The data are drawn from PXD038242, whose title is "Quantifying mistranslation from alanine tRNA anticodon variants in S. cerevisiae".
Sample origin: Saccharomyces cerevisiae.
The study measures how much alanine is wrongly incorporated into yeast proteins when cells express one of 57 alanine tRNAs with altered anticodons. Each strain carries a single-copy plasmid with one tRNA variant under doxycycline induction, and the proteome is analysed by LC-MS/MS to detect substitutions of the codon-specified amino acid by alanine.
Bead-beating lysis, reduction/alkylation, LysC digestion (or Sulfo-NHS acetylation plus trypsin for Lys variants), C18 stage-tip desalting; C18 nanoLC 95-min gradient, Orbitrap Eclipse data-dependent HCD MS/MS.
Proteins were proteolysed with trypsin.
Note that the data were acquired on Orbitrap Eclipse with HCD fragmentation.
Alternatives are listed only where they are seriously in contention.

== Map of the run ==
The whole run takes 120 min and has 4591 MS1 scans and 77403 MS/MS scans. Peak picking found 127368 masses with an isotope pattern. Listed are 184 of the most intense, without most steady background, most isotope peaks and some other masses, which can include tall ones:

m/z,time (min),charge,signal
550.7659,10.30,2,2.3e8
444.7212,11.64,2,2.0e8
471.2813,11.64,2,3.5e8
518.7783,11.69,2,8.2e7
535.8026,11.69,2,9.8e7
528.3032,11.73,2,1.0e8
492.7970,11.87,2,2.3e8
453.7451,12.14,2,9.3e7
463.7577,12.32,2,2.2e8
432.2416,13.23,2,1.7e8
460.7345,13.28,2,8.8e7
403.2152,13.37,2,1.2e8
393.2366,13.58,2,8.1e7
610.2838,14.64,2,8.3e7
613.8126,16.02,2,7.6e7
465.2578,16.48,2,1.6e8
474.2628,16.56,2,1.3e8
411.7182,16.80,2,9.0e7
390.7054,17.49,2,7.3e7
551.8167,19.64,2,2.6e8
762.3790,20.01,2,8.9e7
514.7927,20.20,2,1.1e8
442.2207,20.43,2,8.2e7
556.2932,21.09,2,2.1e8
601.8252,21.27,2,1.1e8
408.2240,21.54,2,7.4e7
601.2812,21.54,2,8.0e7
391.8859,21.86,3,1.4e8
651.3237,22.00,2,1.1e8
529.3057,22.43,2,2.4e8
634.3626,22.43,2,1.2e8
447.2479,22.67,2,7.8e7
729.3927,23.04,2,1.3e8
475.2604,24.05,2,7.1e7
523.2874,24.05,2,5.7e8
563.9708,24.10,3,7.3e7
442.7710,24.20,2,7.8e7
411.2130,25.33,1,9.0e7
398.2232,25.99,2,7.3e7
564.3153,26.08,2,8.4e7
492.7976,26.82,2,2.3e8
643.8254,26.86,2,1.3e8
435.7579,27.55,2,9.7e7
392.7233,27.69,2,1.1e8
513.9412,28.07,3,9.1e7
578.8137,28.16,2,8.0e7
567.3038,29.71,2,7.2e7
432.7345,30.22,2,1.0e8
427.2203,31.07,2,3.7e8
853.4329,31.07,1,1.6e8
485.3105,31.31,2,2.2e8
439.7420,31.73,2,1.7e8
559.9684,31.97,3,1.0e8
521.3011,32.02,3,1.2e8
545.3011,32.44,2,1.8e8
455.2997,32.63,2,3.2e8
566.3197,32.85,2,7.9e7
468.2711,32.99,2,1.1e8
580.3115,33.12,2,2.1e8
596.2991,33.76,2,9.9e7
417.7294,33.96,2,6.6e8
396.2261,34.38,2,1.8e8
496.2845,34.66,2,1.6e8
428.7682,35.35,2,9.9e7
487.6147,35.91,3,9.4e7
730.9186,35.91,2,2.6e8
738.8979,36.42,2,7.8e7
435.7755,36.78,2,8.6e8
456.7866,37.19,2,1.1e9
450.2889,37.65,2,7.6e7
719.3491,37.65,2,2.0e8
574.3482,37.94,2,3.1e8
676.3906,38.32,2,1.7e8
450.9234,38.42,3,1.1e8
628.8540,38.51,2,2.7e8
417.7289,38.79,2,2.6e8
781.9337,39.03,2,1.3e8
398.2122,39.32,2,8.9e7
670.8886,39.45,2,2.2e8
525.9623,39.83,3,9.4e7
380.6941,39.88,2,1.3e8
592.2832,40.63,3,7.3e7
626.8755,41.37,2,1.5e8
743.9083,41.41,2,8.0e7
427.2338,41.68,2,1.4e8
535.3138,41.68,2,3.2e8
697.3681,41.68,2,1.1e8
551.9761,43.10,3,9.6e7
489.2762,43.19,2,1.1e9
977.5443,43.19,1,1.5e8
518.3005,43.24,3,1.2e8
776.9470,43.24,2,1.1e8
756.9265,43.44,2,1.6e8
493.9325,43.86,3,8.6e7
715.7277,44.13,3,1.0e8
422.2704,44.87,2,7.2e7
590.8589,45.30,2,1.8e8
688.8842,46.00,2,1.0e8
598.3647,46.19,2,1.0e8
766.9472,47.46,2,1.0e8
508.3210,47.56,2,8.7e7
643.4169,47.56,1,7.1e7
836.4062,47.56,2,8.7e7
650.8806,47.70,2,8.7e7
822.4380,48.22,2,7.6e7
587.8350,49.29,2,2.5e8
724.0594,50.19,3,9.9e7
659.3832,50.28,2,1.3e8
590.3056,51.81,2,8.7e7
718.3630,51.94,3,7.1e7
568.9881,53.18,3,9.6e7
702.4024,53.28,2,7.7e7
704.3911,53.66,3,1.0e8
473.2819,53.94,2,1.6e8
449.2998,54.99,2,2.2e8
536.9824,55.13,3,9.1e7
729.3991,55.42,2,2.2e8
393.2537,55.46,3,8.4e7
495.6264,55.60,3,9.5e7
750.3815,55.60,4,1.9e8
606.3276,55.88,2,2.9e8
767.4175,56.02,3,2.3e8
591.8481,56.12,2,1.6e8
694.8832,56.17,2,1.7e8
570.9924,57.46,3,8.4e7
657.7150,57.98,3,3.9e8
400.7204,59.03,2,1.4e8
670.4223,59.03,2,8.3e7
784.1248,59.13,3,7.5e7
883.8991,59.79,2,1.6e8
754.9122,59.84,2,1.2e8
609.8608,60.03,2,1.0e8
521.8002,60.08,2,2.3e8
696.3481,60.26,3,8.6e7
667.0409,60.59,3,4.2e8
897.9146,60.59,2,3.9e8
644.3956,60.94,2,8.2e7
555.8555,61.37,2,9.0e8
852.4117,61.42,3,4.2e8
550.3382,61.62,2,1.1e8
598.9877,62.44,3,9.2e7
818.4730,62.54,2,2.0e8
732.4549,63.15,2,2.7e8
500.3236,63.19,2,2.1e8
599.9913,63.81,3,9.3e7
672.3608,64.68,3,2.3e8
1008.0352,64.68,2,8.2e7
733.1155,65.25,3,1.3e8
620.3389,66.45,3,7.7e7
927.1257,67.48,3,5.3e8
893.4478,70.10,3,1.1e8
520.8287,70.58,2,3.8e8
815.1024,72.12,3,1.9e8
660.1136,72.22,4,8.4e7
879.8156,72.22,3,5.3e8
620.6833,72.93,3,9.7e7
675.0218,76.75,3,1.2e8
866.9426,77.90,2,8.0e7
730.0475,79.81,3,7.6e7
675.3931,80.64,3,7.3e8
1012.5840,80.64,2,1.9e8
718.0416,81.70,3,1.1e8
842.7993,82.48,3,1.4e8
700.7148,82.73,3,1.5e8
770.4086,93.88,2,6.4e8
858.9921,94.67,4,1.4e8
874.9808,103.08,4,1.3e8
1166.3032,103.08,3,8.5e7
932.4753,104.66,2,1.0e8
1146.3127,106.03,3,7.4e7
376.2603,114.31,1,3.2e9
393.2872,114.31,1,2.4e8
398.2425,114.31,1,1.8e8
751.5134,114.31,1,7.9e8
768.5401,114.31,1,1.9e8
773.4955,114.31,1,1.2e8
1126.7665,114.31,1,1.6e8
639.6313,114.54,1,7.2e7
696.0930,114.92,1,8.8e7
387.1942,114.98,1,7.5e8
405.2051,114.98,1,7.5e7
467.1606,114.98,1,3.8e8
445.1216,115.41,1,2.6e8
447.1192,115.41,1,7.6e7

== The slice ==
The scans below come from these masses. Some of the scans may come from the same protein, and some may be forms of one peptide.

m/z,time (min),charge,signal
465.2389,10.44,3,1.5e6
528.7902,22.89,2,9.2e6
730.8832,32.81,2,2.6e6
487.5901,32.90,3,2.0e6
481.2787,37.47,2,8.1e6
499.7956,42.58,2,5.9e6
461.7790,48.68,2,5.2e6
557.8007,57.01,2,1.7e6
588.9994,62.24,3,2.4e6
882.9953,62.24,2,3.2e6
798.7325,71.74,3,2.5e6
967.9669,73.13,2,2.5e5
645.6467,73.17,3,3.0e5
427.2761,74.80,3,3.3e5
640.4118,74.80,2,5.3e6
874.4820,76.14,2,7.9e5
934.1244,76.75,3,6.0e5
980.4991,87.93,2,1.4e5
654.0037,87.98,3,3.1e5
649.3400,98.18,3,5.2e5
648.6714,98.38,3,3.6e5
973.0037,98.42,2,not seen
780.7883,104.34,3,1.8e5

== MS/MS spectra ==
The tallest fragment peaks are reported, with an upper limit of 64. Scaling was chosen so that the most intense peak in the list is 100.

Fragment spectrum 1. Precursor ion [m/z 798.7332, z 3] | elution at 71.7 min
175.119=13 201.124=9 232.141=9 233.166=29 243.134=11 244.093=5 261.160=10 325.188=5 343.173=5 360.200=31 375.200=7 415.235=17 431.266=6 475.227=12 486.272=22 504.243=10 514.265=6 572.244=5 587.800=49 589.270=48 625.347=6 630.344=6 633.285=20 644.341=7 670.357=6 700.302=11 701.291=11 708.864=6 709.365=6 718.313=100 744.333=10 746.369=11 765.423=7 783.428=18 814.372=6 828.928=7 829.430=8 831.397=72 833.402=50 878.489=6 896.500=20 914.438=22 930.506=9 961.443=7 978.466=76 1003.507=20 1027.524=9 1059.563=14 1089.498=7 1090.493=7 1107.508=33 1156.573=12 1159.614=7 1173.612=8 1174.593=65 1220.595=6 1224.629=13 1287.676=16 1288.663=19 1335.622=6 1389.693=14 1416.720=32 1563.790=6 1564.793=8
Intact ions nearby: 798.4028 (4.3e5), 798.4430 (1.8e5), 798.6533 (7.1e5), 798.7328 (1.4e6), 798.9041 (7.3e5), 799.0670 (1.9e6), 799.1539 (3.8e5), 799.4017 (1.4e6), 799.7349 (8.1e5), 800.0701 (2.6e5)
Assignments:
* 175.119 = y1
* 232.141 = y2
* 233.166 = a2
* 243.134 = LE internal
* 244.093 = EN internal
* 261.160 = b2
* 343.173 = y3-NH3
* 360.200 = y3
* 431.266 = b3
* 475.227 = y4
* 504.243 = FLEN internal
* 572.244 = y5-NH3
* 587.800 = b10++
* 589.270 = y5
* 625.347 = b5
* 644.341 = b11++
* 700.302 = y6-H2O
* 701.291 = y6-NH3
* 708.864 = b12++
* 709.365 = b12++ 13C
* 718.313 = y6
* 814.372 = y7-NH3
* 831.397 = y7
* 878.489 = b8-H2O
* 896.500 = b8
* 961.443 = y8-NH3
* 978.466 = y8
* 1059.563 = b9
* 1089.498 = y9-H2O
* 1090.493 = y9-NH3
* 1107.508 = y9
* 1156.573 = b10-H2O
* 1174.593 = b10
* 1220.595 = y10
* 1287.676 = b11
* 1335.622 = y11
* 1416.720 = b12
* 1563.790 = b13
* 1564.793 = b13 13C
Top candidate: FIK[Acetyl]GHGTLYDLEFLENDQGR
ID confidence: 99%
Source protein: Saccharopine dehydrogenase [NAD(+), L-lysine-forming] (LYS1, P38998)

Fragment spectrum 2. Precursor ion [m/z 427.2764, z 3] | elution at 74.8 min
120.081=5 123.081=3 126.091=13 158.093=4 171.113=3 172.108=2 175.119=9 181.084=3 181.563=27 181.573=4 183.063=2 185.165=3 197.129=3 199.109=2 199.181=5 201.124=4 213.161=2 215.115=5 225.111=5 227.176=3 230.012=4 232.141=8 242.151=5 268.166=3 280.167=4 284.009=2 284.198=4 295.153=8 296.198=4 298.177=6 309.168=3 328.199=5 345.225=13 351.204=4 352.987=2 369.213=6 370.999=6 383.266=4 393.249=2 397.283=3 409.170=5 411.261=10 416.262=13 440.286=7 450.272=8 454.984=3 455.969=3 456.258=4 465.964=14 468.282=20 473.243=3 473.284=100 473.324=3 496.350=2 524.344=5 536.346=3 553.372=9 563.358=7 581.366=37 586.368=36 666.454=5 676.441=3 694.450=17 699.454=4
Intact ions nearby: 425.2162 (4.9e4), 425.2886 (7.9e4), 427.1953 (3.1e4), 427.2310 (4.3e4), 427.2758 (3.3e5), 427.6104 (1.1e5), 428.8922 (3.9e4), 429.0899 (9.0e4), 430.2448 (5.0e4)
Assignments:
* 126.091 = imm(K(ac)-NH3)
* 158.093 = y1-NH3
* 171.113 = IG internal
* 175.119 = y1
* 185.165 = VL-CO internal
* 199.109 = PT internal
* 199.181 = LI-CO internal
* 201.124 = TV internal
* 213.161 = VL internal
* 215.115 = y2-NH3
* 227.176 = LI internal
* 232.141 = y2
* 242.151 = IGA internal
* 268.166 = b2
* 280.167 = PTV-H2O internal
* 284.198 = IIG internal
* 298.177 = PTV internal
* 328.199 = y3-NH3
* 345.225 = y3
* 351.204 = b3-H2O
* 369.213 = b3
* 397.283 = LIIG internal
* 411.261 = PTVL internal
* 416.262 = y4
* 440.286 = a4
* 450.272 = b4-H2O
* 456.258 = y5-NH3
* 468.282 = b4
* 473.284 = y5
* 524.344 = PTVLI internal
* 553.372 = a5
* 563.358 = b5-H2O
* 581.366 = b5
* 586.368 = y6
* 666.454 = a6
* 676.441 = b6-H2O
* 694.450 = b6
* 699.454 = y7
Top candidate: K[Acetyl]PTVLIIGALGR
ID confidence: 90%
Also possible: [Acetyl]-KPTVLIIGALGR, probability 10%
These differ only in where the modification sits.
Source protein: Saccharopine dehydrogenase [NAD(+), L-lysine-forming] (LYS1, P38998)

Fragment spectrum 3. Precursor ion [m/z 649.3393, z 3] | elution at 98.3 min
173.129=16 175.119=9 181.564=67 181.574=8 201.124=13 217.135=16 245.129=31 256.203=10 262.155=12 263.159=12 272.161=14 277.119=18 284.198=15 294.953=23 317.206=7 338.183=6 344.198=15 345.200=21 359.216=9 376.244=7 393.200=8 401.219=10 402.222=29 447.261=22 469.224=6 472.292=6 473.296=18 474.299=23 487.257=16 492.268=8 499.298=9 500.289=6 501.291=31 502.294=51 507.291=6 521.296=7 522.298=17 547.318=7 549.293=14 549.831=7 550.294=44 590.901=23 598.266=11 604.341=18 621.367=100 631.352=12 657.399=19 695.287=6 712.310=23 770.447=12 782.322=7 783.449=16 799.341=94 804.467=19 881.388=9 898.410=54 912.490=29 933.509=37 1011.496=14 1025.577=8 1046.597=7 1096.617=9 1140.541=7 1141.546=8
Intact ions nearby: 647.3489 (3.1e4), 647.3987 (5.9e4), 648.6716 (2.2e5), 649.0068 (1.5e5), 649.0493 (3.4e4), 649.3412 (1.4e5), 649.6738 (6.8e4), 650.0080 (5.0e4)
Assignments:
* 175.119 = y1
* 256.203 = a2
* 284.198 = b2
* 338.183 = y2
* 447.261 = b3
* 469.224 = y3
* 487.257 = PLFE internal
* 598.266 = y4
* 657.399 = b5
* 695.287 = y5-NH3
* 712.310 = y5
* 782.322 = y6-NH3
* 799.341 = y6
* 804.467 = b6
* 881.388 = y7-NH3
* 898.410 = y7
* 933.509 = b7
* 1011.496 = y8
* 1046.597 = b8
* 1140.541 = y9
* 1141.546 = y9 13C
Top candidate: K[Acetyl]LYPLFEIVSNEMYR via the M+2 peak
ID confidence: 99%
Source protein: Protein SST2 (SST2, P11972)

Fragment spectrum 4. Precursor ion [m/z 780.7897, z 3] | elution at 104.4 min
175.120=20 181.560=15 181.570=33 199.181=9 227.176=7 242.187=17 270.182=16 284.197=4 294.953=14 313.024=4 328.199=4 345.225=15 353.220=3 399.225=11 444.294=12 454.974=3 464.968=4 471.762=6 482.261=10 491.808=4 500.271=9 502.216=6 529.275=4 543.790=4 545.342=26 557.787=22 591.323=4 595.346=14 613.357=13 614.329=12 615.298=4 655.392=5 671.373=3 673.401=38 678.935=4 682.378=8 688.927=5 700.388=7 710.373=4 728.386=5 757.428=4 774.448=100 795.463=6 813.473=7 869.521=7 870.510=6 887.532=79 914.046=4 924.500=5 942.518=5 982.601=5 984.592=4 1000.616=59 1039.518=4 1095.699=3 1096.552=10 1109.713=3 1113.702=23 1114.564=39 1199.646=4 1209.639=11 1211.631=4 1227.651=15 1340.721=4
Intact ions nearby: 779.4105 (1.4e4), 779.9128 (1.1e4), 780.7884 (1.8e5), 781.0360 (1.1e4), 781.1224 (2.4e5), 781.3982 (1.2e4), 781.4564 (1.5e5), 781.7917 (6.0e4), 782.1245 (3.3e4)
Assignments: no ion series assigned
Top candidate: unassigned

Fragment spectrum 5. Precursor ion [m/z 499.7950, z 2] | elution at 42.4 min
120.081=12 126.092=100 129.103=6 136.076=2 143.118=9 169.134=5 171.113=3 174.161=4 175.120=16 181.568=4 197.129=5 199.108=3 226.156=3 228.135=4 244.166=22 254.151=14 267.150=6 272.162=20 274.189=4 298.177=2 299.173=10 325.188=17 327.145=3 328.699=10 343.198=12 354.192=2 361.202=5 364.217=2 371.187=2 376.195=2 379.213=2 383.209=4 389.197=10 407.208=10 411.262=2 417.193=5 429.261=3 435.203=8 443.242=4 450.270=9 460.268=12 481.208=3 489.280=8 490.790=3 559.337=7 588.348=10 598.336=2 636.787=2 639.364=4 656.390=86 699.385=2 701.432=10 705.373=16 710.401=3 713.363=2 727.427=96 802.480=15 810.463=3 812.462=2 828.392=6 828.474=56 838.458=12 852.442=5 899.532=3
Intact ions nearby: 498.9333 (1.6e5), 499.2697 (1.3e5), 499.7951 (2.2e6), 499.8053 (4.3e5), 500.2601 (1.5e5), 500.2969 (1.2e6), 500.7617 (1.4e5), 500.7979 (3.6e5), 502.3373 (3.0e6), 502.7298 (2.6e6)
Assignments:
* 126.092 = imm(K(ac)-NH3)
* 143.118 = a1
* 169.134 = PV-CO internal
* 175.120 = y1
* 197.129 = PV internal
* 244.166 = a2
* 254.151 = b2-H2O
* 272.162 = b2
* 274.189 = y2
* 325.188 = b3-H2O
* 328.699 = y5++
* 343.198 = b3
* 364.217 = y6++
* 383.209 = PVW internal
* 443.242 = y3-NH3
* 460.268 = y3
* 490.790 = precursor-H2O++
* 559.337 = y4
* 639.364 = y5-NH3
* 656.390 = y5
* 710.401 = y6-NH3
* 727.427 = y6
* 810.463 = y7-H2O
* 828.474 = y7
Top candidate: K[Acetyl]TAPVWVR
ID confidence: 98%
Source protein: Saccharopine dehydrogenase [NAD(+), L-lysine-forming] (LYS1, P38998)

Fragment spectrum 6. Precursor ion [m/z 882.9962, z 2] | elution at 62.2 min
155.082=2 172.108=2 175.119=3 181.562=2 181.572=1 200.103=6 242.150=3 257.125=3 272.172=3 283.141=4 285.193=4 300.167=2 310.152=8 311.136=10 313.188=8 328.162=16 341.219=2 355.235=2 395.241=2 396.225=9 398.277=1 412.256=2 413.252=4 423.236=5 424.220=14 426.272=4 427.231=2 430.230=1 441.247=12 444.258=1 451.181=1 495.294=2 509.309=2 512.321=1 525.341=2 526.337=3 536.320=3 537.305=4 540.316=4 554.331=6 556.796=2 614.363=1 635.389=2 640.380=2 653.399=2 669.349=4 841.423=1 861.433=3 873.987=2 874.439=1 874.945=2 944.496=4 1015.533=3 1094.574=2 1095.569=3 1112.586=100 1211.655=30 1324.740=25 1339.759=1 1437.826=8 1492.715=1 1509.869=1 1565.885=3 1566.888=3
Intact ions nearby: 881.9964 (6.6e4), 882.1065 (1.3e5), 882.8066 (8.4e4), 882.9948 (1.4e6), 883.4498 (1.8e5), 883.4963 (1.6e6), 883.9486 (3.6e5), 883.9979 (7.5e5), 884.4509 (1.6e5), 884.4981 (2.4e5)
Assignments:
* 172.108 = a2
* 175.119 = y1
* 200.103 = b2
* 242.150 = GAI internal
* 257.125 = b3
* 272.172 = y2
* 300.167 = a4
* 310.152 = b4-H2O
* 311.136 = b4-NH3
* 313.188 = AGAI internal
* 328.162 = b4
* 355.235 = GAII internal
* 413.252 = a5
* 423.236 = b5-H2O
* 424.220 = b5-NH3
* 427.231 = y4-NH3
* 441.247 = b5
* 444.258 = y4
* 526.337 = a6
* 536.320 = b6-H2O
* 537.305 = b6-NH3
* 554.331 = b6
* 556.796 = y10++
* 614.363 = y5
* 635.389 = b7-H2O
* 653.399 = b7
* 873.987 = precursor-H2O++
* 944.496 = y8
* 1015.533 = y9
* 1094.574 = y10-H2O
* 1095.569 = y10-NH3
* 1112.586 = y10
* 1211.655 = y11
* 1324.740 = y12
* 1437.826 = y13
* 1565.885 = y15
* 1566.888 = y15 13C
Top candidate: QAGAIIVPAGSWK[Acetyl]TAPR
ID confidence: 99%
Source protein: Saccharopine dehydrogenase [NAD(+), L-lysine-forming] (LYS1, P38998)

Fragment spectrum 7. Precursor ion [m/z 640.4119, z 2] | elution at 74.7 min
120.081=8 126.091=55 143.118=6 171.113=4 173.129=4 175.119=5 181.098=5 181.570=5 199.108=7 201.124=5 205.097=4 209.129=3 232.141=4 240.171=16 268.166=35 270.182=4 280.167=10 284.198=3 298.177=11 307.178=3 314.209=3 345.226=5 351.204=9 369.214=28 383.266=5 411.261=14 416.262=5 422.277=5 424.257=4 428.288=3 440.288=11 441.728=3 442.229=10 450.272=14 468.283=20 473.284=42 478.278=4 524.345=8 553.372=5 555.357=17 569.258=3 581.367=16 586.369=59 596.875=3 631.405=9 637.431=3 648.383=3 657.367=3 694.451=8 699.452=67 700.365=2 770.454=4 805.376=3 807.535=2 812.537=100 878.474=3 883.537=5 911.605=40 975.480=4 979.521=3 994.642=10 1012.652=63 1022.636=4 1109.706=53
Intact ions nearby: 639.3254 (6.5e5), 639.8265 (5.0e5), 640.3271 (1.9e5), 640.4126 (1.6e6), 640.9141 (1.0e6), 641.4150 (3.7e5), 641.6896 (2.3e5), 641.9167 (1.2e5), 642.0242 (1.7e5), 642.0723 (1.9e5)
Same neutral mass as scan 2, at another charge and at about the same time. The peaks in common include scan 2's b6, y1, y2, y3, y4, y5, y6 and y7.
Assignments:
* 126.091 = imm(K(ac)-NH3)
* 143.118 = a1
* 171.113 = IG internal
* 173.129 = TV-CO internal
* 175.119 = y1
* 181.098 = PT-H2O internal
* 199.108 = PT internal
* 201.124 = TV internal
* 232.141 = y2
* 240.171 = a2
* 268.166 = b2
* 280.167 = PTV-H2O internal
* 284.198 = IIG internal
* 298.177 = PTV internal
* 314.209 = TVL internal
* 345.226 = y3
* 351.204 = b3-H2O
* 369.214 = b3
* 411.261 = PTVL internal
* 416.262 = y4
* 440.288 = a4
* 450.272 = b4-H2O
* 468.283 = b4
* 473.284 = y5
* 524.345 = PTVLI internal
* 553.372 = a5
* 555.357 = y11++
* 581.367 = b5
* 586.369 = y6
* 631.405 = precursor-H2O++
* 637.431 = PTVLII internal
* 694.451 = b6
* 699.452 = y7
* 807.535 = b7
* 812.537 = y8
* 911.605 = y9
* 994.642 = y10-H2O
* 1012.652 = y10
* 1109.706 = y11
Top candidate: K[Acetyl]PTVLIIGALGR
ID confidence: 99%
Source protein: Saccharopine dehydrogenase [NAD(+), L-lysine-forming] (LYS1, P38998)

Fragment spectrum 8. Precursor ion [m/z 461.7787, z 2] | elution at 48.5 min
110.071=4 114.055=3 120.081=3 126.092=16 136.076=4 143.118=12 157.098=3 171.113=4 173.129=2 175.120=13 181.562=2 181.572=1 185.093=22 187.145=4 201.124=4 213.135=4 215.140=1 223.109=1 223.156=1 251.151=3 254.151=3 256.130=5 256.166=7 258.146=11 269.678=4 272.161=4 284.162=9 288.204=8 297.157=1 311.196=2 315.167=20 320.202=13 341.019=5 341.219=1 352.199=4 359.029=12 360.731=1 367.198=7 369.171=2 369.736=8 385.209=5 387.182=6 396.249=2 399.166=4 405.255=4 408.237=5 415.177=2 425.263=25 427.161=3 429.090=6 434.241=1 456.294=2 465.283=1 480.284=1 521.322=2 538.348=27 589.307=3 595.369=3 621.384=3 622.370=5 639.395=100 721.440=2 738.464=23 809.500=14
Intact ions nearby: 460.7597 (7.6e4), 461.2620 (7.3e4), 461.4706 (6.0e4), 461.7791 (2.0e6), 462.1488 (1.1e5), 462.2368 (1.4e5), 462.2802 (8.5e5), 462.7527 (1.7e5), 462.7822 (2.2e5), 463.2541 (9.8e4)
Assignments:
* 110.071 = imm(H)
* 114.055 = b1
* 143.118 = AV-CO internal
* 157.098 = a2
* 171.113 = AV internal
* 173.129 = VT-CO internal
* 175.120 = y1
* 185.093 = b2
* 187.145 = TL-CO internal
* 201.124 = VT internal
* 215.140 = TL internal
* 223.156 = LH-CO internal
* 251.151 = LH internal
* 254.151 = AVT-H2O internal
* 256.166 = a3
* 269.678 = y4++
* 272.161 = AVT internal
* 284.162 = b3
* 288.204 = y2
* 311.196 = y5-H2O++
* 320.202 = y5++
* 352.199 = TLH internal
* 360.731 = y6-H2O++
* 367.198 = b4-H2O
* 369.736 = y6++
* 385.209 = b4
* 396.249 = y7-H2O++
* 405.255 = y7++
* 408.237 = y3-NH3
* 425.263 = y3
* 465.283 = TLHL internal
* 480.284 = b5-H2O
* 521.322 = y4-NH3
* 538.348 = y4
* 621.384 = y5-H2O
* 622.370 = y5-NH3
* 639.395 = y5
* 721.440 = y6-NH3
* 738.464 = y6
* 809.500 = y7
Top candidate: [Acetyl]-AAVTLHLR
ID confidence: 99%
Source protein: Saccharopine dehydrogenase [NAD(+), L-lysine-forming] (LYS1, P38998)

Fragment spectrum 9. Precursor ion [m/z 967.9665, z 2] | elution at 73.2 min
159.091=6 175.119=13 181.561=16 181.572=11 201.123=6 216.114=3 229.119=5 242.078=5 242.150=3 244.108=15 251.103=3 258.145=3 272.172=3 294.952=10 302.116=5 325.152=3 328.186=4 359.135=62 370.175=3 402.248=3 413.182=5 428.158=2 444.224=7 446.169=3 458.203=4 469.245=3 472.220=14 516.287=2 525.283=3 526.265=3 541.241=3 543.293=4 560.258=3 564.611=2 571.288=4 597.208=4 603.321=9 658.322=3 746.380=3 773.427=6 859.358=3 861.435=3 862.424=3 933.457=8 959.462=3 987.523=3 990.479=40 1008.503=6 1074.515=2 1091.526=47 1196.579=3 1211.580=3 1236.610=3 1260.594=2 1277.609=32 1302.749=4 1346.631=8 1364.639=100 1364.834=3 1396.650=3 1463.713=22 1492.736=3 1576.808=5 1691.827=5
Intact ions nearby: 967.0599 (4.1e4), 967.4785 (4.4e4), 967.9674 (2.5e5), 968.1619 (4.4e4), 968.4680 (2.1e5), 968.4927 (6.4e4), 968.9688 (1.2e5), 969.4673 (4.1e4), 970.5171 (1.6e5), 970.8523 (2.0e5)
Assignments:
* 159.091 = imm(W)
* 175.119 = y1
* 201.123 = DL-CO internal
* 216.114 = a2
* 229.119 = DL internal
* 244.108 = b2
* 258.145 = K[Acetyl]S internal
* 302.116 = WD internal
* 328.186 = DLV internal
* 359.135 = b3
* 402.248 = y3
* 444.224 = a4
* 472.220 = b4
* 516.287 = y4
* 543.293 = a5
* 571.288 = b5
* 603.321 = y5
* 658.322 = b6
* 773.427 = y6
* 933.457 = y7
* 990.479 = y8
* 1091.526 = y9
* 1277.609 = y10
* 1346.631 = y11-H2O
* 1364.639 = y11
* 1463.713 = y12
* 1691.827 = y14
Top candidate: GWDLVSWTGC[Carbamidomethyl]K[Acetyl]SNNIR
ID confidence: 99%
Source protein: Protein SST2 (SST2, P11972)

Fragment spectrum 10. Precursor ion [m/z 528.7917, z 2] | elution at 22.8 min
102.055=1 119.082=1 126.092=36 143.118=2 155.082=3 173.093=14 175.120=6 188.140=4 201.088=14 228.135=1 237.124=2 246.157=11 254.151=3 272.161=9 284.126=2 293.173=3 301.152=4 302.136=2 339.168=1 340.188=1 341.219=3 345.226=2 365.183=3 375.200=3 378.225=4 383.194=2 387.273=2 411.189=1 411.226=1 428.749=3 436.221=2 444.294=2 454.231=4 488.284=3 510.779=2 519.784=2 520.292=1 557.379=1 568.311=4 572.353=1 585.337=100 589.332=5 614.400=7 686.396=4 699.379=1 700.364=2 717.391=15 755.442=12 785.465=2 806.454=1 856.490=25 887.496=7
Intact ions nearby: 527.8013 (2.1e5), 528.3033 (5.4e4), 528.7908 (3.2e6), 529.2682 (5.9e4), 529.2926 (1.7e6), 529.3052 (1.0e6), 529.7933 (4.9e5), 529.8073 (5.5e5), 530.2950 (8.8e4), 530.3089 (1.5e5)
Assignments:
* 102.055 = imm(E)
* 126.092 = imm(K(ac)-NH3)
* 143.118 = imm(K(ac))
* 173.093 = a2
* 175.120 = y1
* 201.088 = b2
* 246.157 = y2
* 254.151 = TK[Acetyl]-H2O internal
* 272.161 = TK[Acetyl] internal
* 284.126 = b3-H2O
* 293.173 = y5++
* 302.136 = b3
* 340.188 = PLE internal
* 375.200 = y3
* 378.225 = y6++
* 411.226 = PLEA internal
* 428.749 = y7++
* 454.231 = b4-H2O
* 488.284 = y4
* 519.784 = precursor-H2O++
* 568.311 = y5-NH3
* 585.337 = y5
* 755.442 = y6
* 856.490 = y7
Top candidate: AETK[Acetyl]PLEAR
ID confidence: 98%
Source protein: Saccharopine dehydrogenase [NAD(+), L-lysine-forming] (LYS1, P38998)

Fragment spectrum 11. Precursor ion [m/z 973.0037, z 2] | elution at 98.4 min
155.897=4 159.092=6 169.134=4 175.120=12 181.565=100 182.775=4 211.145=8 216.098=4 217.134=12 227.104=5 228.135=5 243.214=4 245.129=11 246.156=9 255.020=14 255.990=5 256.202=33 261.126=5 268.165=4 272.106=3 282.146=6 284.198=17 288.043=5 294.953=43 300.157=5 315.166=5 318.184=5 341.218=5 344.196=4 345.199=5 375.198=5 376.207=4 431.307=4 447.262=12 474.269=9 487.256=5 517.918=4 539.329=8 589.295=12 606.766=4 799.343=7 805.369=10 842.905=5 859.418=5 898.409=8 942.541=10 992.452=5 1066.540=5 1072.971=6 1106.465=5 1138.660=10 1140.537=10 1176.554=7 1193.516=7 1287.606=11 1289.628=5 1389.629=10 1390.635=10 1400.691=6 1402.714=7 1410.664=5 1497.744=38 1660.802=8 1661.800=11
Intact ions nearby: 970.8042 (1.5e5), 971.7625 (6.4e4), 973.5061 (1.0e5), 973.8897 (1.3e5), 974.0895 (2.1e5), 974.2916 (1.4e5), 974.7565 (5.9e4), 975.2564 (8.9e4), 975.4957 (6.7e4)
Assignments:
* 175.120 = y1
* 256.202 = a2
* 284.198 = b2
* 447.262 = b3
* 487.256 = PLFE internal
* 799.343 = y6
* 898.409 = y7
* 1140.537 = y9
* 1287.606 = y10
* 1400.691 = y11
* 1497.744 = y12
* 1660.802 = y13
* 1661.800 = y13 13C
Top candidate: K[Acetyl]LYPLFEIVSNEMYR via the M+1 peak
ID confidence: 95%
Source protein: Protein SST2 (SST2, P11972)

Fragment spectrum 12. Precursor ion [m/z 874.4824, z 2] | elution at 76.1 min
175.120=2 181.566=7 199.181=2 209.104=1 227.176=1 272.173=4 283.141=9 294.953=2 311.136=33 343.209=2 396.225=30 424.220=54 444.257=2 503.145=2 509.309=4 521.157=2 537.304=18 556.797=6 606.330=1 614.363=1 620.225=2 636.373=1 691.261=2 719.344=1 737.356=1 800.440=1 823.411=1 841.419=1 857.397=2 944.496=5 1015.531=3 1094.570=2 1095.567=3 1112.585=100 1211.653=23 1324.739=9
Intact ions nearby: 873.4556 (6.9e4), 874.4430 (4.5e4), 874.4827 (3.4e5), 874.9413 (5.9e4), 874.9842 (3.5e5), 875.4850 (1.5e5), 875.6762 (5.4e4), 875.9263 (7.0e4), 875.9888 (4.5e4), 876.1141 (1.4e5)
Compared with scan 6, the neutral mass is about 17.03 Da lighter. Shared peaks include that scan's y4, y5, y8, y9, y10, y10++, y11 and y12. Moved by the same mass: scan 6's b4 to 311.136, b5 to 424.220, b6 to 537.304, b7 to 636.373.
Assignments:
* 175.120 = y1
* 199.181 = II-CO internal
* 227.176 = II internal
* 272.173 = y2
* 283.141 = a4
* 311.136 = b4
* 343.209 = y3
* 396.225 = a5
* 424.220 = b5
* 444.257 = y4
* 509.309 = a6
* 537.304 = b6
* 556.797 = y10++
* 606.330 = y11++
* 614.363 = y5
* 636.373 = b7
* 800.440 = y6
* 944.496 = y8
* 1015.531 = y9
* 1094.570 = y10-H2O
* 1095.567 = y10-NH3
* 1112.585 = y10
* 1211.653 = y11
* 1324.739 = y12
Top candidate: [Gln->pyro-Glu]-QAGAIIVPAGSWK[Acetyl]TAPR
ID confidence: 99%
Source protein: Saccharopine dehydrogenase [NAD(+), L-lysine-forming] (LYS1, P38998)

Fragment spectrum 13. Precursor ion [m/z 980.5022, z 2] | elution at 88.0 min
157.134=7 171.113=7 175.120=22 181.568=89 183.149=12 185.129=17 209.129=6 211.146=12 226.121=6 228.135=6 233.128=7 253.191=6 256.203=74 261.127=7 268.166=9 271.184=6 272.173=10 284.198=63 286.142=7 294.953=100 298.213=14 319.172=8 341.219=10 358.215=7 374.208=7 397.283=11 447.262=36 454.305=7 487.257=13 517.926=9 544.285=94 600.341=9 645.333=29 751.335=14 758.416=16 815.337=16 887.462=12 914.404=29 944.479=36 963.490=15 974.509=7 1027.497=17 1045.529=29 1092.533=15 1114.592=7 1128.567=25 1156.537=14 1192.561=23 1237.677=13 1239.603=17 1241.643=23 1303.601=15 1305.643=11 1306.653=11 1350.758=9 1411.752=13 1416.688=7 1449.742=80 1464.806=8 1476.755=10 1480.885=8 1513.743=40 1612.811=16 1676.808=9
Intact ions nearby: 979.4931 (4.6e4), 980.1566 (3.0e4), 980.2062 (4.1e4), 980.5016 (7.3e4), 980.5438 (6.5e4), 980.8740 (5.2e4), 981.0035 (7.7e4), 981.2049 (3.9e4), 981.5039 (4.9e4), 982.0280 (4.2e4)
Assignments:
* 175.120 = y1
* 256.203 = a2
* 284.198 = b2
* 358.215 = PLF internal
* 374.208 = LYP internal
* 447.262 = b3
* 487.257 = PLFE internal
* 600.341 = PLFEI internal
* 751.335 = y6-CH4SO
* 815.337 = y6
* 914.404 = y7
* 963.490 = y8-CH4SO
* 1027.497 = y8
* 1092.533 = y9-CH4SO
* 1156.537 = y9
* 1239.603 = y10-CH4SO
* 1303.601 = y10
* 1416.688 = y11
* 1449.742 = y12-CH4SO
* 1513.743 = y12
* 1612.811 = y13-CH4SO
* 1676.808 = y13
Top candidate: K[Acetyl]LYPLFEIVSNEM[Oxidation]YR
ID confidence: 99%
Source protein: Protein SST2 (SST2, P11972)

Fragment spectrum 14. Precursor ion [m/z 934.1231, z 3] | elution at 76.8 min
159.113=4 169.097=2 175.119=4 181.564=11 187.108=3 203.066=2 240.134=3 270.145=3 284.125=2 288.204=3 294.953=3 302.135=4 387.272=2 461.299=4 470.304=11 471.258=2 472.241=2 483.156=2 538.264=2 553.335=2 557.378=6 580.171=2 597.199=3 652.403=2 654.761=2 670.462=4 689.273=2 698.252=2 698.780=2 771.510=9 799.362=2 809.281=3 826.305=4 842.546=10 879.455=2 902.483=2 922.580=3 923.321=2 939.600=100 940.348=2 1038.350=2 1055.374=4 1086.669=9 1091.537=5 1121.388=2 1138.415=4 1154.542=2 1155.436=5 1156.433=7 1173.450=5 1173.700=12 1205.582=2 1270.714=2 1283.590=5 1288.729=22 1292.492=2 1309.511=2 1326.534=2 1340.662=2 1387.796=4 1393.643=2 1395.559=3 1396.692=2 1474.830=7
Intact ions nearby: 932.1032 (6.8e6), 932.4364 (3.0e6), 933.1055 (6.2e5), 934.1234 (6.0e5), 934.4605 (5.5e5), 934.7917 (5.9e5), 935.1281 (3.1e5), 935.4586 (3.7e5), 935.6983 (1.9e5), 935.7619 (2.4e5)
Assignments:
* 159.113 = SV-CO internal
* 169.097 = PA internal
* 175.119 = y1
* 187.108 = SV internal
* 203.066 = DS internal
* 270.145 = PAT internal
* 284.125 = SVD-H2O internal
* 288.204 = y2
* 302.135 = SVD internal
* 387.272 = y3
* 461.299 = y8-H2O++
* 470.304 = y8++
* 472.241 = K[Acetyl]SVD internal
* 483.156 = b4
* 553.335 = PATLK[Acetyl] internal
* 557.378 = y4
* 580.171 = b5-NH3
* 597.199 = b5
* 652.403 = PATLK[Acetyl]V internal
* 654.761 = b11-H2O++
* 670.462 = y5
* 698.252 = b6
* 771.510 = y6
* 809.281 = b7-NH3
* 826.305 = b7
* 842.546 = y7
* 922.580 = y8-NH3
* 923.321 = b8-NH3
* 939.600 = y8
* 940.348 = b8
* 1038.350 = b9-NH3
* 1055.374 = b9
* 1086.669 = y9
* 1138.415 = b10-H2O
* 1156.433 = b10
* 1173.700 = y10
* 1270.714 = y11-H2O
* 1288.729 = y11
* 1309.511 = b11-NH3
* 1326.534 = b11
* 1387.796 = y12
* 1395.559 = b12-H2O
* 1474.830 = y13
Top candidate: YGM[Oxidation]DNTQNDTK[Acetyl]SVDSFPATLK[Acetyl]VLR
ID confidence: 90%
Source protein: a variant or close relative of Protein SST2 (SST2, P11972)

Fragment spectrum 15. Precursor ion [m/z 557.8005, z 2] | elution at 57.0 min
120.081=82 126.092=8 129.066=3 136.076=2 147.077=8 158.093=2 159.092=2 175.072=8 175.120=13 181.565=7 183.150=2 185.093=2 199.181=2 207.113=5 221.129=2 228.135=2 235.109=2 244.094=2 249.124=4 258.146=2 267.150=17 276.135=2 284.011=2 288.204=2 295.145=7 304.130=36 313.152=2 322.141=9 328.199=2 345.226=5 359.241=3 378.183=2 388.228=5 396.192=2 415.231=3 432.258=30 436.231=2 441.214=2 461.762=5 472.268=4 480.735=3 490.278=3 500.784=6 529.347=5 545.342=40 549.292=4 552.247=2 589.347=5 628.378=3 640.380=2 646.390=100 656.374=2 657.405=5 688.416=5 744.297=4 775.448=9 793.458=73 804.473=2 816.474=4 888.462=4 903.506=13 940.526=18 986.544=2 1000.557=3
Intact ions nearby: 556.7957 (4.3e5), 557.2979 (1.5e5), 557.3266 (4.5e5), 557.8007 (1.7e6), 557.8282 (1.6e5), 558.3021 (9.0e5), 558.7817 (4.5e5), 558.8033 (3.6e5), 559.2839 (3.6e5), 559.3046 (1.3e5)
Assignments:
* 120.081 = imm(F)
* 126.092 = imm(K(ac)-NH3)
* 147.077 = a2
* 158.093 = y1-NH3
* 175.072 = b2
* 175.120 = y1
* 207.113 = SF-CO internal
* 221.129 = FT-CO internal
* 235.109 = SF internal
* 249.124 = FT internal
* 258.146 = SK[Acetyl] internal
* 267.150 = FF-CO internal
* 295.145 = FF internal
* 304.130 = b3-H2O
* 322.141 = b3
* 328.199 = y2-NH3
* 345.226 = y2
* 378.183 = FFT-H2O internal
* 388.228 = y6-H2O++
* 396.192 = FFT internal
* 415.231 = y3-NH3
* 432.258 = y3
* 461.762 = y7-H2O++
* 545.342 = y4
* 549.292 = precursor-NH3++
* 552.247 = b5-H2O
* 628.378 = y5-H2O
* 646.390 = y5
* 775.448 = y6-H2O
* 793.458 = y6
* 940.526 = y7
Top candidate: SSFFTLSK[Acetyl]R
ID confidence: 99%
Source protein: Protein SST2 (SST2, P11972)

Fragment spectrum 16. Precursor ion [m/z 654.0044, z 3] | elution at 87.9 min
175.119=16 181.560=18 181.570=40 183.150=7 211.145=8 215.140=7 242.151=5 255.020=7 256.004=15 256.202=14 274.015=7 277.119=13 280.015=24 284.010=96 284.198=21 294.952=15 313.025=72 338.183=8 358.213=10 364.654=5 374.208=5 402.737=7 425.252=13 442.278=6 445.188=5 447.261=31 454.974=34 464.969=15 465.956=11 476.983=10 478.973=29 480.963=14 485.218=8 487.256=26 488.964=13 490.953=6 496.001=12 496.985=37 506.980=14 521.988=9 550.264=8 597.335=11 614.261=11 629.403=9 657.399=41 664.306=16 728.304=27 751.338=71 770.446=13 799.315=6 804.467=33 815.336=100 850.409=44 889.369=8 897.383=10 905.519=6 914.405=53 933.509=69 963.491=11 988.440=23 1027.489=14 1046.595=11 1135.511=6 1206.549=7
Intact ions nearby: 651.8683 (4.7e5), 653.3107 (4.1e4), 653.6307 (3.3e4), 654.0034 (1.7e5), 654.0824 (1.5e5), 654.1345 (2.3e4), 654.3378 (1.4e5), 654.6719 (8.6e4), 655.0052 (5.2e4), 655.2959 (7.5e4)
Same neutral mass as scan 13, at another charge and at about the same time. Recurring here: scan 13's b2, b3, y1, y6, y7 and y8.
Assignments:
* 175.119 = y1
* 256.202 = a2
* 284.198 = b2
* 338.183 = y2
* 358.213 = PLF internal
* 364.654 = y5++
* 374.208 = LYP internal
* 402.737 = b6++
* 447.261 = b3
* 485.218 = y3
* 487.256 = PLFE internal
* 550.264 = y4-CH4SO
* 614.261 = y4
* 629.403 = a5
* 657.399 = b5
* 664.306 = y5-CH4SO
* 728.304 = y5
* 751.338 = y6-CH4SO
* 804.467 = b6
* 815.336 = y6
* 850.409 = y7-CH4SO
* 897.383 = y7-NH3
* 905.519 = a7
* 914.405 = y7
* 933.509 = b7
* 963.491 = y8-CH4SO
* 1027.489 = y8
* 1046.595 = b8
Top candidate: K[Acetyl]LYPLFEIVSNEM[Oxidation]YR
ID confidence: 95%
Source protein: Protein SST2 (SST2, P11972)

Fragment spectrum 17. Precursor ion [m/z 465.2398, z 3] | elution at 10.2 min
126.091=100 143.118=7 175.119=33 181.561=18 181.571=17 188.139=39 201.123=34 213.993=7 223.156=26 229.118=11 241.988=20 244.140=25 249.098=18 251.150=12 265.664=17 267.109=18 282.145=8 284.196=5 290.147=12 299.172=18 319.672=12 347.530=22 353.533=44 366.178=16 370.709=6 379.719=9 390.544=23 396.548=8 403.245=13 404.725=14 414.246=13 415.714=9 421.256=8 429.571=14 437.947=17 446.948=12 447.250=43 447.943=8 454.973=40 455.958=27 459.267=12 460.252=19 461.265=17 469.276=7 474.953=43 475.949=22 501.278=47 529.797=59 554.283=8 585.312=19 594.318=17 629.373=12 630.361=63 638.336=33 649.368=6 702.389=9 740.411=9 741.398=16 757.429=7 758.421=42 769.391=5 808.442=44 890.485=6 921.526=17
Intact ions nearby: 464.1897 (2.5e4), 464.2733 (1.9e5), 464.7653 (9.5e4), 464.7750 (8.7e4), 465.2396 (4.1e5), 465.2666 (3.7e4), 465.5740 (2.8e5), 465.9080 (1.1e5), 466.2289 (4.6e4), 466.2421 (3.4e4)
Assignments: no ion series assigned
Top candidate: unidentified

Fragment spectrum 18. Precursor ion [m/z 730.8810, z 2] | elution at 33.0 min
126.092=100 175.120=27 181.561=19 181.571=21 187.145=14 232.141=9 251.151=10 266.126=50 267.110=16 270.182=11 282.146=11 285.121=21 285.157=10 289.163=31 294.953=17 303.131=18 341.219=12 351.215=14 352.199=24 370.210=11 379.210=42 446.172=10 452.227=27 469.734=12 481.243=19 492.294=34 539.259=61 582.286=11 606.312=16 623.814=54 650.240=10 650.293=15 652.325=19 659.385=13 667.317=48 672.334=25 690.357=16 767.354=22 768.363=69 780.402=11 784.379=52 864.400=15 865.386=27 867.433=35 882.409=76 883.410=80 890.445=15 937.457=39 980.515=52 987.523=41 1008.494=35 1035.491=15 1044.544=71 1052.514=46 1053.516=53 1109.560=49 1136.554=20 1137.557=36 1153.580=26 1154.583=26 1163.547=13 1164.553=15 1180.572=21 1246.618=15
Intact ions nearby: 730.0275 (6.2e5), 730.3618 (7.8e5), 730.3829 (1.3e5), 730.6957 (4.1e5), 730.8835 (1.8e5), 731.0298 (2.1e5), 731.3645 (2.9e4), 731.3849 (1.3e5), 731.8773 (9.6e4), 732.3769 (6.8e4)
Assignments:
* 126.092 = imm(K(ac)-NH3)
* 175.120 = y1
* 187.145 = a2
* 352.199 = b3
* 481.243 = b4
* 623.814 = y10++
* 780.402 = y6
* 867.433 = y7
* 980.515 = y8
* 1109.560 = y9
* 1246.618 = y10
Top candidate: TLHELSSK[Acetyl]NFSR
ID confidence: 99%
Source protein: Protein SST2 (SST2, P11972)

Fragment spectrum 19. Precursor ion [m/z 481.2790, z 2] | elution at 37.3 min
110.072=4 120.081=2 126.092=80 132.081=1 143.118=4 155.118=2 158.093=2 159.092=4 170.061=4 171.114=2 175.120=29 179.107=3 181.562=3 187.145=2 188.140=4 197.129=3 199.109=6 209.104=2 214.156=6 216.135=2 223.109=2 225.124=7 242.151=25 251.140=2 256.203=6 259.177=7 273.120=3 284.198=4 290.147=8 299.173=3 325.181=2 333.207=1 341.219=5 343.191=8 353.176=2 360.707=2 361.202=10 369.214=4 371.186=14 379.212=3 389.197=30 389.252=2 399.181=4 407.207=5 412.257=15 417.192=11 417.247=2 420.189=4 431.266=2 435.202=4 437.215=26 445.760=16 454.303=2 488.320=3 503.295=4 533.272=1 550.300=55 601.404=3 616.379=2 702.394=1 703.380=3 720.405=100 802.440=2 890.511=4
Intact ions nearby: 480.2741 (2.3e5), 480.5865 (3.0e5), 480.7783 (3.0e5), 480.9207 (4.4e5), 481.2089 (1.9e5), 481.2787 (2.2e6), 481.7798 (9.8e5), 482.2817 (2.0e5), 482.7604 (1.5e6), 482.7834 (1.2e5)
Assignments:
* 120.081 = imm(F)
* 126.092 = imm(K(ac)-NH3)
* 143.118 = imm(K(ac))
* 158.093 = y1-NH3
* 175.120 = y1
* 214.156 = a2
* 225.124 = b2-NH3
* 242.151 = b2
* 256.203 = K[Acetyl]L-CO internal
* 273.120 = y2-NH3
* 284.198 = K[Acetyl]L internal
* 290.147 = y2
* 341.219 = K[Acetyl]K[Acetyl] internal
* 360.707 = y5++
* 412.257 = b3
* 420.189 = y3-NH3
* 431.266 = K[Acetyl]LF internal
* 437.215 = y3
* 445.760 = y6++
* 454.303 = K[Acetyl]K[Acetyl]L internal
* 533.272 = y4-NH3
* 550.300 = y4
* 702.394 = y5-H2O
* 703.380 = y5-NH3
* 720.405 = y5
* 890.511 = y6
Top candidate: AK[Acetyl]K[Acetyl]LFDR
ID confidence: 90%
Source protein: Saccharopine dehydrogenase [NAD(+), L-lysine-forming] (LYS1, P38998)

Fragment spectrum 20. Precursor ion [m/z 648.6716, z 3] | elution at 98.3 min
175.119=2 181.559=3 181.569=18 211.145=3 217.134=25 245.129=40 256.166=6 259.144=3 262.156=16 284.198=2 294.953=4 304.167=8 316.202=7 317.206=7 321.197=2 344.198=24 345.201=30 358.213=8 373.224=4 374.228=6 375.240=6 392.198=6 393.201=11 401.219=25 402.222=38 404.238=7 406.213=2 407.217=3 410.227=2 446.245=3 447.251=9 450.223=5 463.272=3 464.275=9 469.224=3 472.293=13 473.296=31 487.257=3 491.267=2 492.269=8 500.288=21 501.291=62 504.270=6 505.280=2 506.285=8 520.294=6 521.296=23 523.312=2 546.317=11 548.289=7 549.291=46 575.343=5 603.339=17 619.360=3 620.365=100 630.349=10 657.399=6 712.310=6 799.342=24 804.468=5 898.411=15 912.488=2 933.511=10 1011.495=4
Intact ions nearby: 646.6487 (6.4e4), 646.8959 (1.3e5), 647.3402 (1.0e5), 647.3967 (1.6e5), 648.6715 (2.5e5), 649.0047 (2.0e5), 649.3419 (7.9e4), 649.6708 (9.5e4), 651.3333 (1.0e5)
Against scan 13, this peptide measures about 16.00 Da lighter. Recurring here: that scan's b2 and y1. Shifted by that mass: scan 13's y6 to 799.342, y7 to 898.411, y8 to 1011.495.
Assignments:
* 175.119 = y1
* 284.198 = b2
* 469.224 = y3
* 657.399 = b5
* 712.310 = y5
* 799.342 = y6
* 804.468 = b6
* 898.411 = y7
* 933.511 = b7
* 1011.495 = y8
Top candidate: K[Acetyl]LYPLFEIVSNEMYR
ID confidence: 90%
Source protein: Protein SST2 (SST2, P11972)

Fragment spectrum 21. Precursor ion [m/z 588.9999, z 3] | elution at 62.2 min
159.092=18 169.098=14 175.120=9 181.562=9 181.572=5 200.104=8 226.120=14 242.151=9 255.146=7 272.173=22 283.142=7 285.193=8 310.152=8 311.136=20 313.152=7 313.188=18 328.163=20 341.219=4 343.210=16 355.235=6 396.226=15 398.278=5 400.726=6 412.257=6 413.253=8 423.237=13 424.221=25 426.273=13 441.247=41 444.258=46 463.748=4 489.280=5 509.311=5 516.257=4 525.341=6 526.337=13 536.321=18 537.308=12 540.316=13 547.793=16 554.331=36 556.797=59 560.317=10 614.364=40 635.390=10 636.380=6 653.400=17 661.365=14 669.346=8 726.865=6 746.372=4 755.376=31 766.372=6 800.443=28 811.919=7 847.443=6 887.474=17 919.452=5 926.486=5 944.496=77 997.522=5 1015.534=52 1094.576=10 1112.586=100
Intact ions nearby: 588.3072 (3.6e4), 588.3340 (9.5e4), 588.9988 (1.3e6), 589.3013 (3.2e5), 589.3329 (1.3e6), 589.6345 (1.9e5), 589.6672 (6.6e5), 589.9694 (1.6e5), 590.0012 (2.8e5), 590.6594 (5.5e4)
Same neutral mass as scan 6, at another charge and at about the same time. Shared peaks include scan 6's y1, y2, y4, y5, y8, y9, y10 and y10++.
Assignments:
* 159.092 = imm(W)
* 169.098 = PA internal
* 175.120 = y1
* 200.104 = b2
* 226.120 = PAG internal
* 242.151 = GAI internal
* 255.146 = y2-NH3
* 272.173 = y2
* 310.152 = b4-H2O
* 311.136 = b4-NH3
* 313.152 = PAGS internal
* 313.188 = AGAI internal
* 328.163 = b4
* 343.210 = y3
* 355.235 = GAII internal
* 400.726 = y6++
* 413.253 = a5
* 423.237 = b5-H2O
* 424.221 = b5-NH3
* 441.247 = b5
* 444.258 = y4
* 463.748 = y8-H2O++
* 526.337 = a6
* 536.321 = b6-H2O
* 537.308 = b6-NH3
* 547.793 = y10-H2O++
* 554.331 = b6
* 556.797 = y10++
* 614.364 = y5
* 635.390 = b7-H2O
* 653.400 = b7
* 661.365 = b13++
* 800.443 = y6
* 887.474 = y7
* 926.486 = y8-H2O
* 944.496 = y8
* 997.522 = y9-H2O
* 1015.534 = y9
* 1094.576 = y10-H2O
* 1112.586 = y10
Top candidate: QAGAIIVPAGSWK[Acetyl]TAPR
ID confidence: 99%
Source protein: Saccharopine dehydrogenase [NAD(+), L-lysine-forming] (LYS1, P38998)

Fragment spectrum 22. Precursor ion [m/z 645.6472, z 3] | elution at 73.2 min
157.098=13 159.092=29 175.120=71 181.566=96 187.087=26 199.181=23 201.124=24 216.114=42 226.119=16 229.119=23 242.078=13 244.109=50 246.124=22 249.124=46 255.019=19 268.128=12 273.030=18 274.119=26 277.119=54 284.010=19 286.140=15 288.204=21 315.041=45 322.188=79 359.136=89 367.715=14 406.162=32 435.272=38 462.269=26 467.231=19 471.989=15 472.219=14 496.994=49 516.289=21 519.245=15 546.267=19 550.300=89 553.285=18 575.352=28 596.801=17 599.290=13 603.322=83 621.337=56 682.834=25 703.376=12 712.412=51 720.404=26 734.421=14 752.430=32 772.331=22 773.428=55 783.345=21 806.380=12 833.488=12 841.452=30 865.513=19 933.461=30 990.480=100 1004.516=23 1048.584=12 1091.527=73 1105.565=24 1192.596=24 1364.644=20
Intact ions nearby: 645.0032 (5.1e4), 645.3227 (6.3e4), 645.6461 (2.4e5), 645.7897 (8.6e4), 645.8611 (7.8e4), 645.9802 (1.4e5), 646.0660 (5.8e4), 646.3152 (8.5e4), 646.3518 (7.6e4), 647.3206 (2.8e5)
Same neutral mass as scan 9, at another charge and at about the same time. The peaks in common include that scan's y1, y4, y5, y6, y7, y8, y9 and y11.
Assignments:
* 159.092 = imm(W)
* 175.120 = y1
* 216.114 = a2
* 244.109 = b2
* 288.204 = y2
* 359.136 = b3
* 467.231 = y7++
* 472.219 = b4
* 516.289 = y4
* 546.267 = y9++
* 553.285 = b5-H2O
* 603.322 = y5
* 773.428 = y6
* 933.461 = y7
* 990.480 = y8
* 1091.527 = y9
* 1364.644 = y11
Top candidate: GWDLVSWTGC[Carbamidomethyl]K[Acetyl]SNNIR
ID confidence: 99%
Source protein: Protein SST2 (SST2, P11972)

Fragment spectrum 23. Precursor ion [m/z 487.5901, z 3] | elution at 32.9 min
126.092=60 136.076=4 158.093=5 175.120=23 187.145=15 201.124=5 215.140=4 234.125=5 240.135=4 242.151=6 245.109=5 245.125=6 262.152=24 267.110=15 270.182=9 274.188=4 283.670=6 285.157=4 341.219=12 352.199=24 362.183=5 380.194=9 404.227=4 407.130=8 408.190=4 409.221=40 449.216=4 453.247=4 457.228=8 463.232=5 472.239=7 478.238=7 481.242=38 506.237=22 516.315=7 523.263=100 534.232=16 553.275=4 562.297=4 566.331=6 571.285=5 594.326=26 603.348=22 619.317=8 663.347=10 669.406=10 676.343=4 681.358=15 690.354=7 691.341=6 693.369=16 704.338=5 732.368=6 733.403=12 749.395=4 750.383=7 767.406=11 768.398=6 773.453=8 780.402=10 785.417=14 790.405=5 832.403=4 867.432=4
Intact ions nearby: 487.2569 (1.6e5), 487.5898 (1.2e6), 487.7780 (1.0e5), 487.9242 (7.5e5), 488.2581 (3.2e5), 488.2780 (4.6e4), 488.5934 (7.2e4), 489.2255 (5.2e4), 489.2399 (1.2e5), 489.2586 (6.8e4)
The same neutral mass as scan 18, at another charge and at about the same time. Recurring here: scan 18's b3, b4, y1, y6 and y7.
Assignments:
* 126.092 = imm(K(ac)-NH3)
* 158.093 = y1-NH3
* 175.120 = y1
* 187.145 = a2
* 201.124 = LS internal
* 215.140 = b2
* 245.125 = y2-NH3
* 262.152 = y2
* 267.110 = HE internal
* 285.157 = K[Acetyl]N internal
* 352.199 = b3
* 362.183 = LHE-H2O internal
* 380.194 = LHE internal
* 409.221 = y3
* 453.247 = a4
* 463.232 = b4-H2O
* 481.242 = b4
* 506.237 = y4-NH3
* 523.263 = y4
* 566.331 = a5
* 594.326 = b5
* 663.347 = b6-H2O
* 676.343 = y5-NH3
* 681.358 = b6
* 693.369 = y5
* 750.383 = b7-H2O
* 768.398 = b7
* 780.402 = y6
* 867.432 = y7
Top candidate: TLHELSSK[Acetyl]NFSR
ID confidence: 99%
Source protein: Protein SST2 (SST2, P11972)

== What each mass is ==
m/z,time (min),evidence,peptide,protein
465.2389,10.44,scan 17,no label,-
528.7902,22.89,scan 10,AETK[Acetyl]PLEAR,LYS1
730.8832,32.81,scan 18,TLHELSSK[Acetyl]NFSR,SST2
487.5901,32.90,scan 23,TLHELSSK[Acetyl]NFSR,SST2
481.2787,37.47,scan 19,AK[Acetyl]K[Acetyl]LFDR,LYS1
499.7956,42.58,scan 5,K[Acetyl]TAPVWVR,LYS1
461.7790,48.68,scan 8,[Acetyl]-AAVTLHLR,LYS1
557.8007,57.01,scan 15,SSFFTLSK[Acetyl]R,SST2
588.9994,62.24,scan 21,QAGAIIVPAGSWK[Acetyl]TAPR,LYS1
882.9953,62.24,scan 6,QAGAIIVPAGSWK[Acetyl]TAPR,LYS1
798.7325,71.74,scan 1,FIK[Acetyl]GHGTLYDLEFLENDQGR,LYS1
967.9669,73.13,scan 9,GWDLVSWTGC[Carbamidomethyl]K[Acetyl]SNNIR,SST2
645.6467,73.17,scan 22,GWDLVSWTGC[Carbamidomethyl]K[Acetyl]SNNIR,SST2
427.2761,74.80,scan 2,K[Acetyl]PTVLIIGALGR (site uncertain),LYS1
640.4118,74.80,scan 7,K[Acetyl]PTVLIIGALGR,LYS1
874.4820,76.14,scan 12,[Gln->pyro-Glu]-QAGAIIVPAGSWK[Acetyl]TAPR,LYS1
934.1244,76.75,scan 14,YGM[Oxidation]DNTQNDTK[Acetyl]SVDSFPATLK[Acetyl]VLR,a variant or close relative of SST2
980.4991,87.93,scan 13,K[Acetyl]LYPLFEIVSNEM[Oxidation]YR,SST2
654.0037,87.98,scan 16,K[Acetyl]LYPLFEIVSNEM[Oxidation]YR,SST2
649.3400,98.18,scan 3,K[Acetyl]LYPLFEIVSNEMYR via the M+2 peak,SST2
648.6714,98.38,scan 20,K[Acetyl]LYPLFEIVSNEMYR,SST2
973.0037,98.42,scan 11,K[Acetyl]LYPLFEIVSNEMYR via the M+1 peak,SST2
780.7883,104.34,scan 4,no label,-

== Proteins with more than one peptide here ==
- Scans 1, 2, 5, 6, 7, 8, 10, 12, 19 and 21: 7 peptides of Saccharopine dehydrogenase [NAD(+), L-lysine-forming] (LYS1, P38998). These scans cover residues 2-18, 53-69, 111-130, 193-204 and 348-362 of its 373 residues.
- Scans 3, 9, 11, 13, 14, 15, 16, 18, 20, 22 and 23: 5 peptides of Protein SST2 (SST2, P11972) or of its close relatives.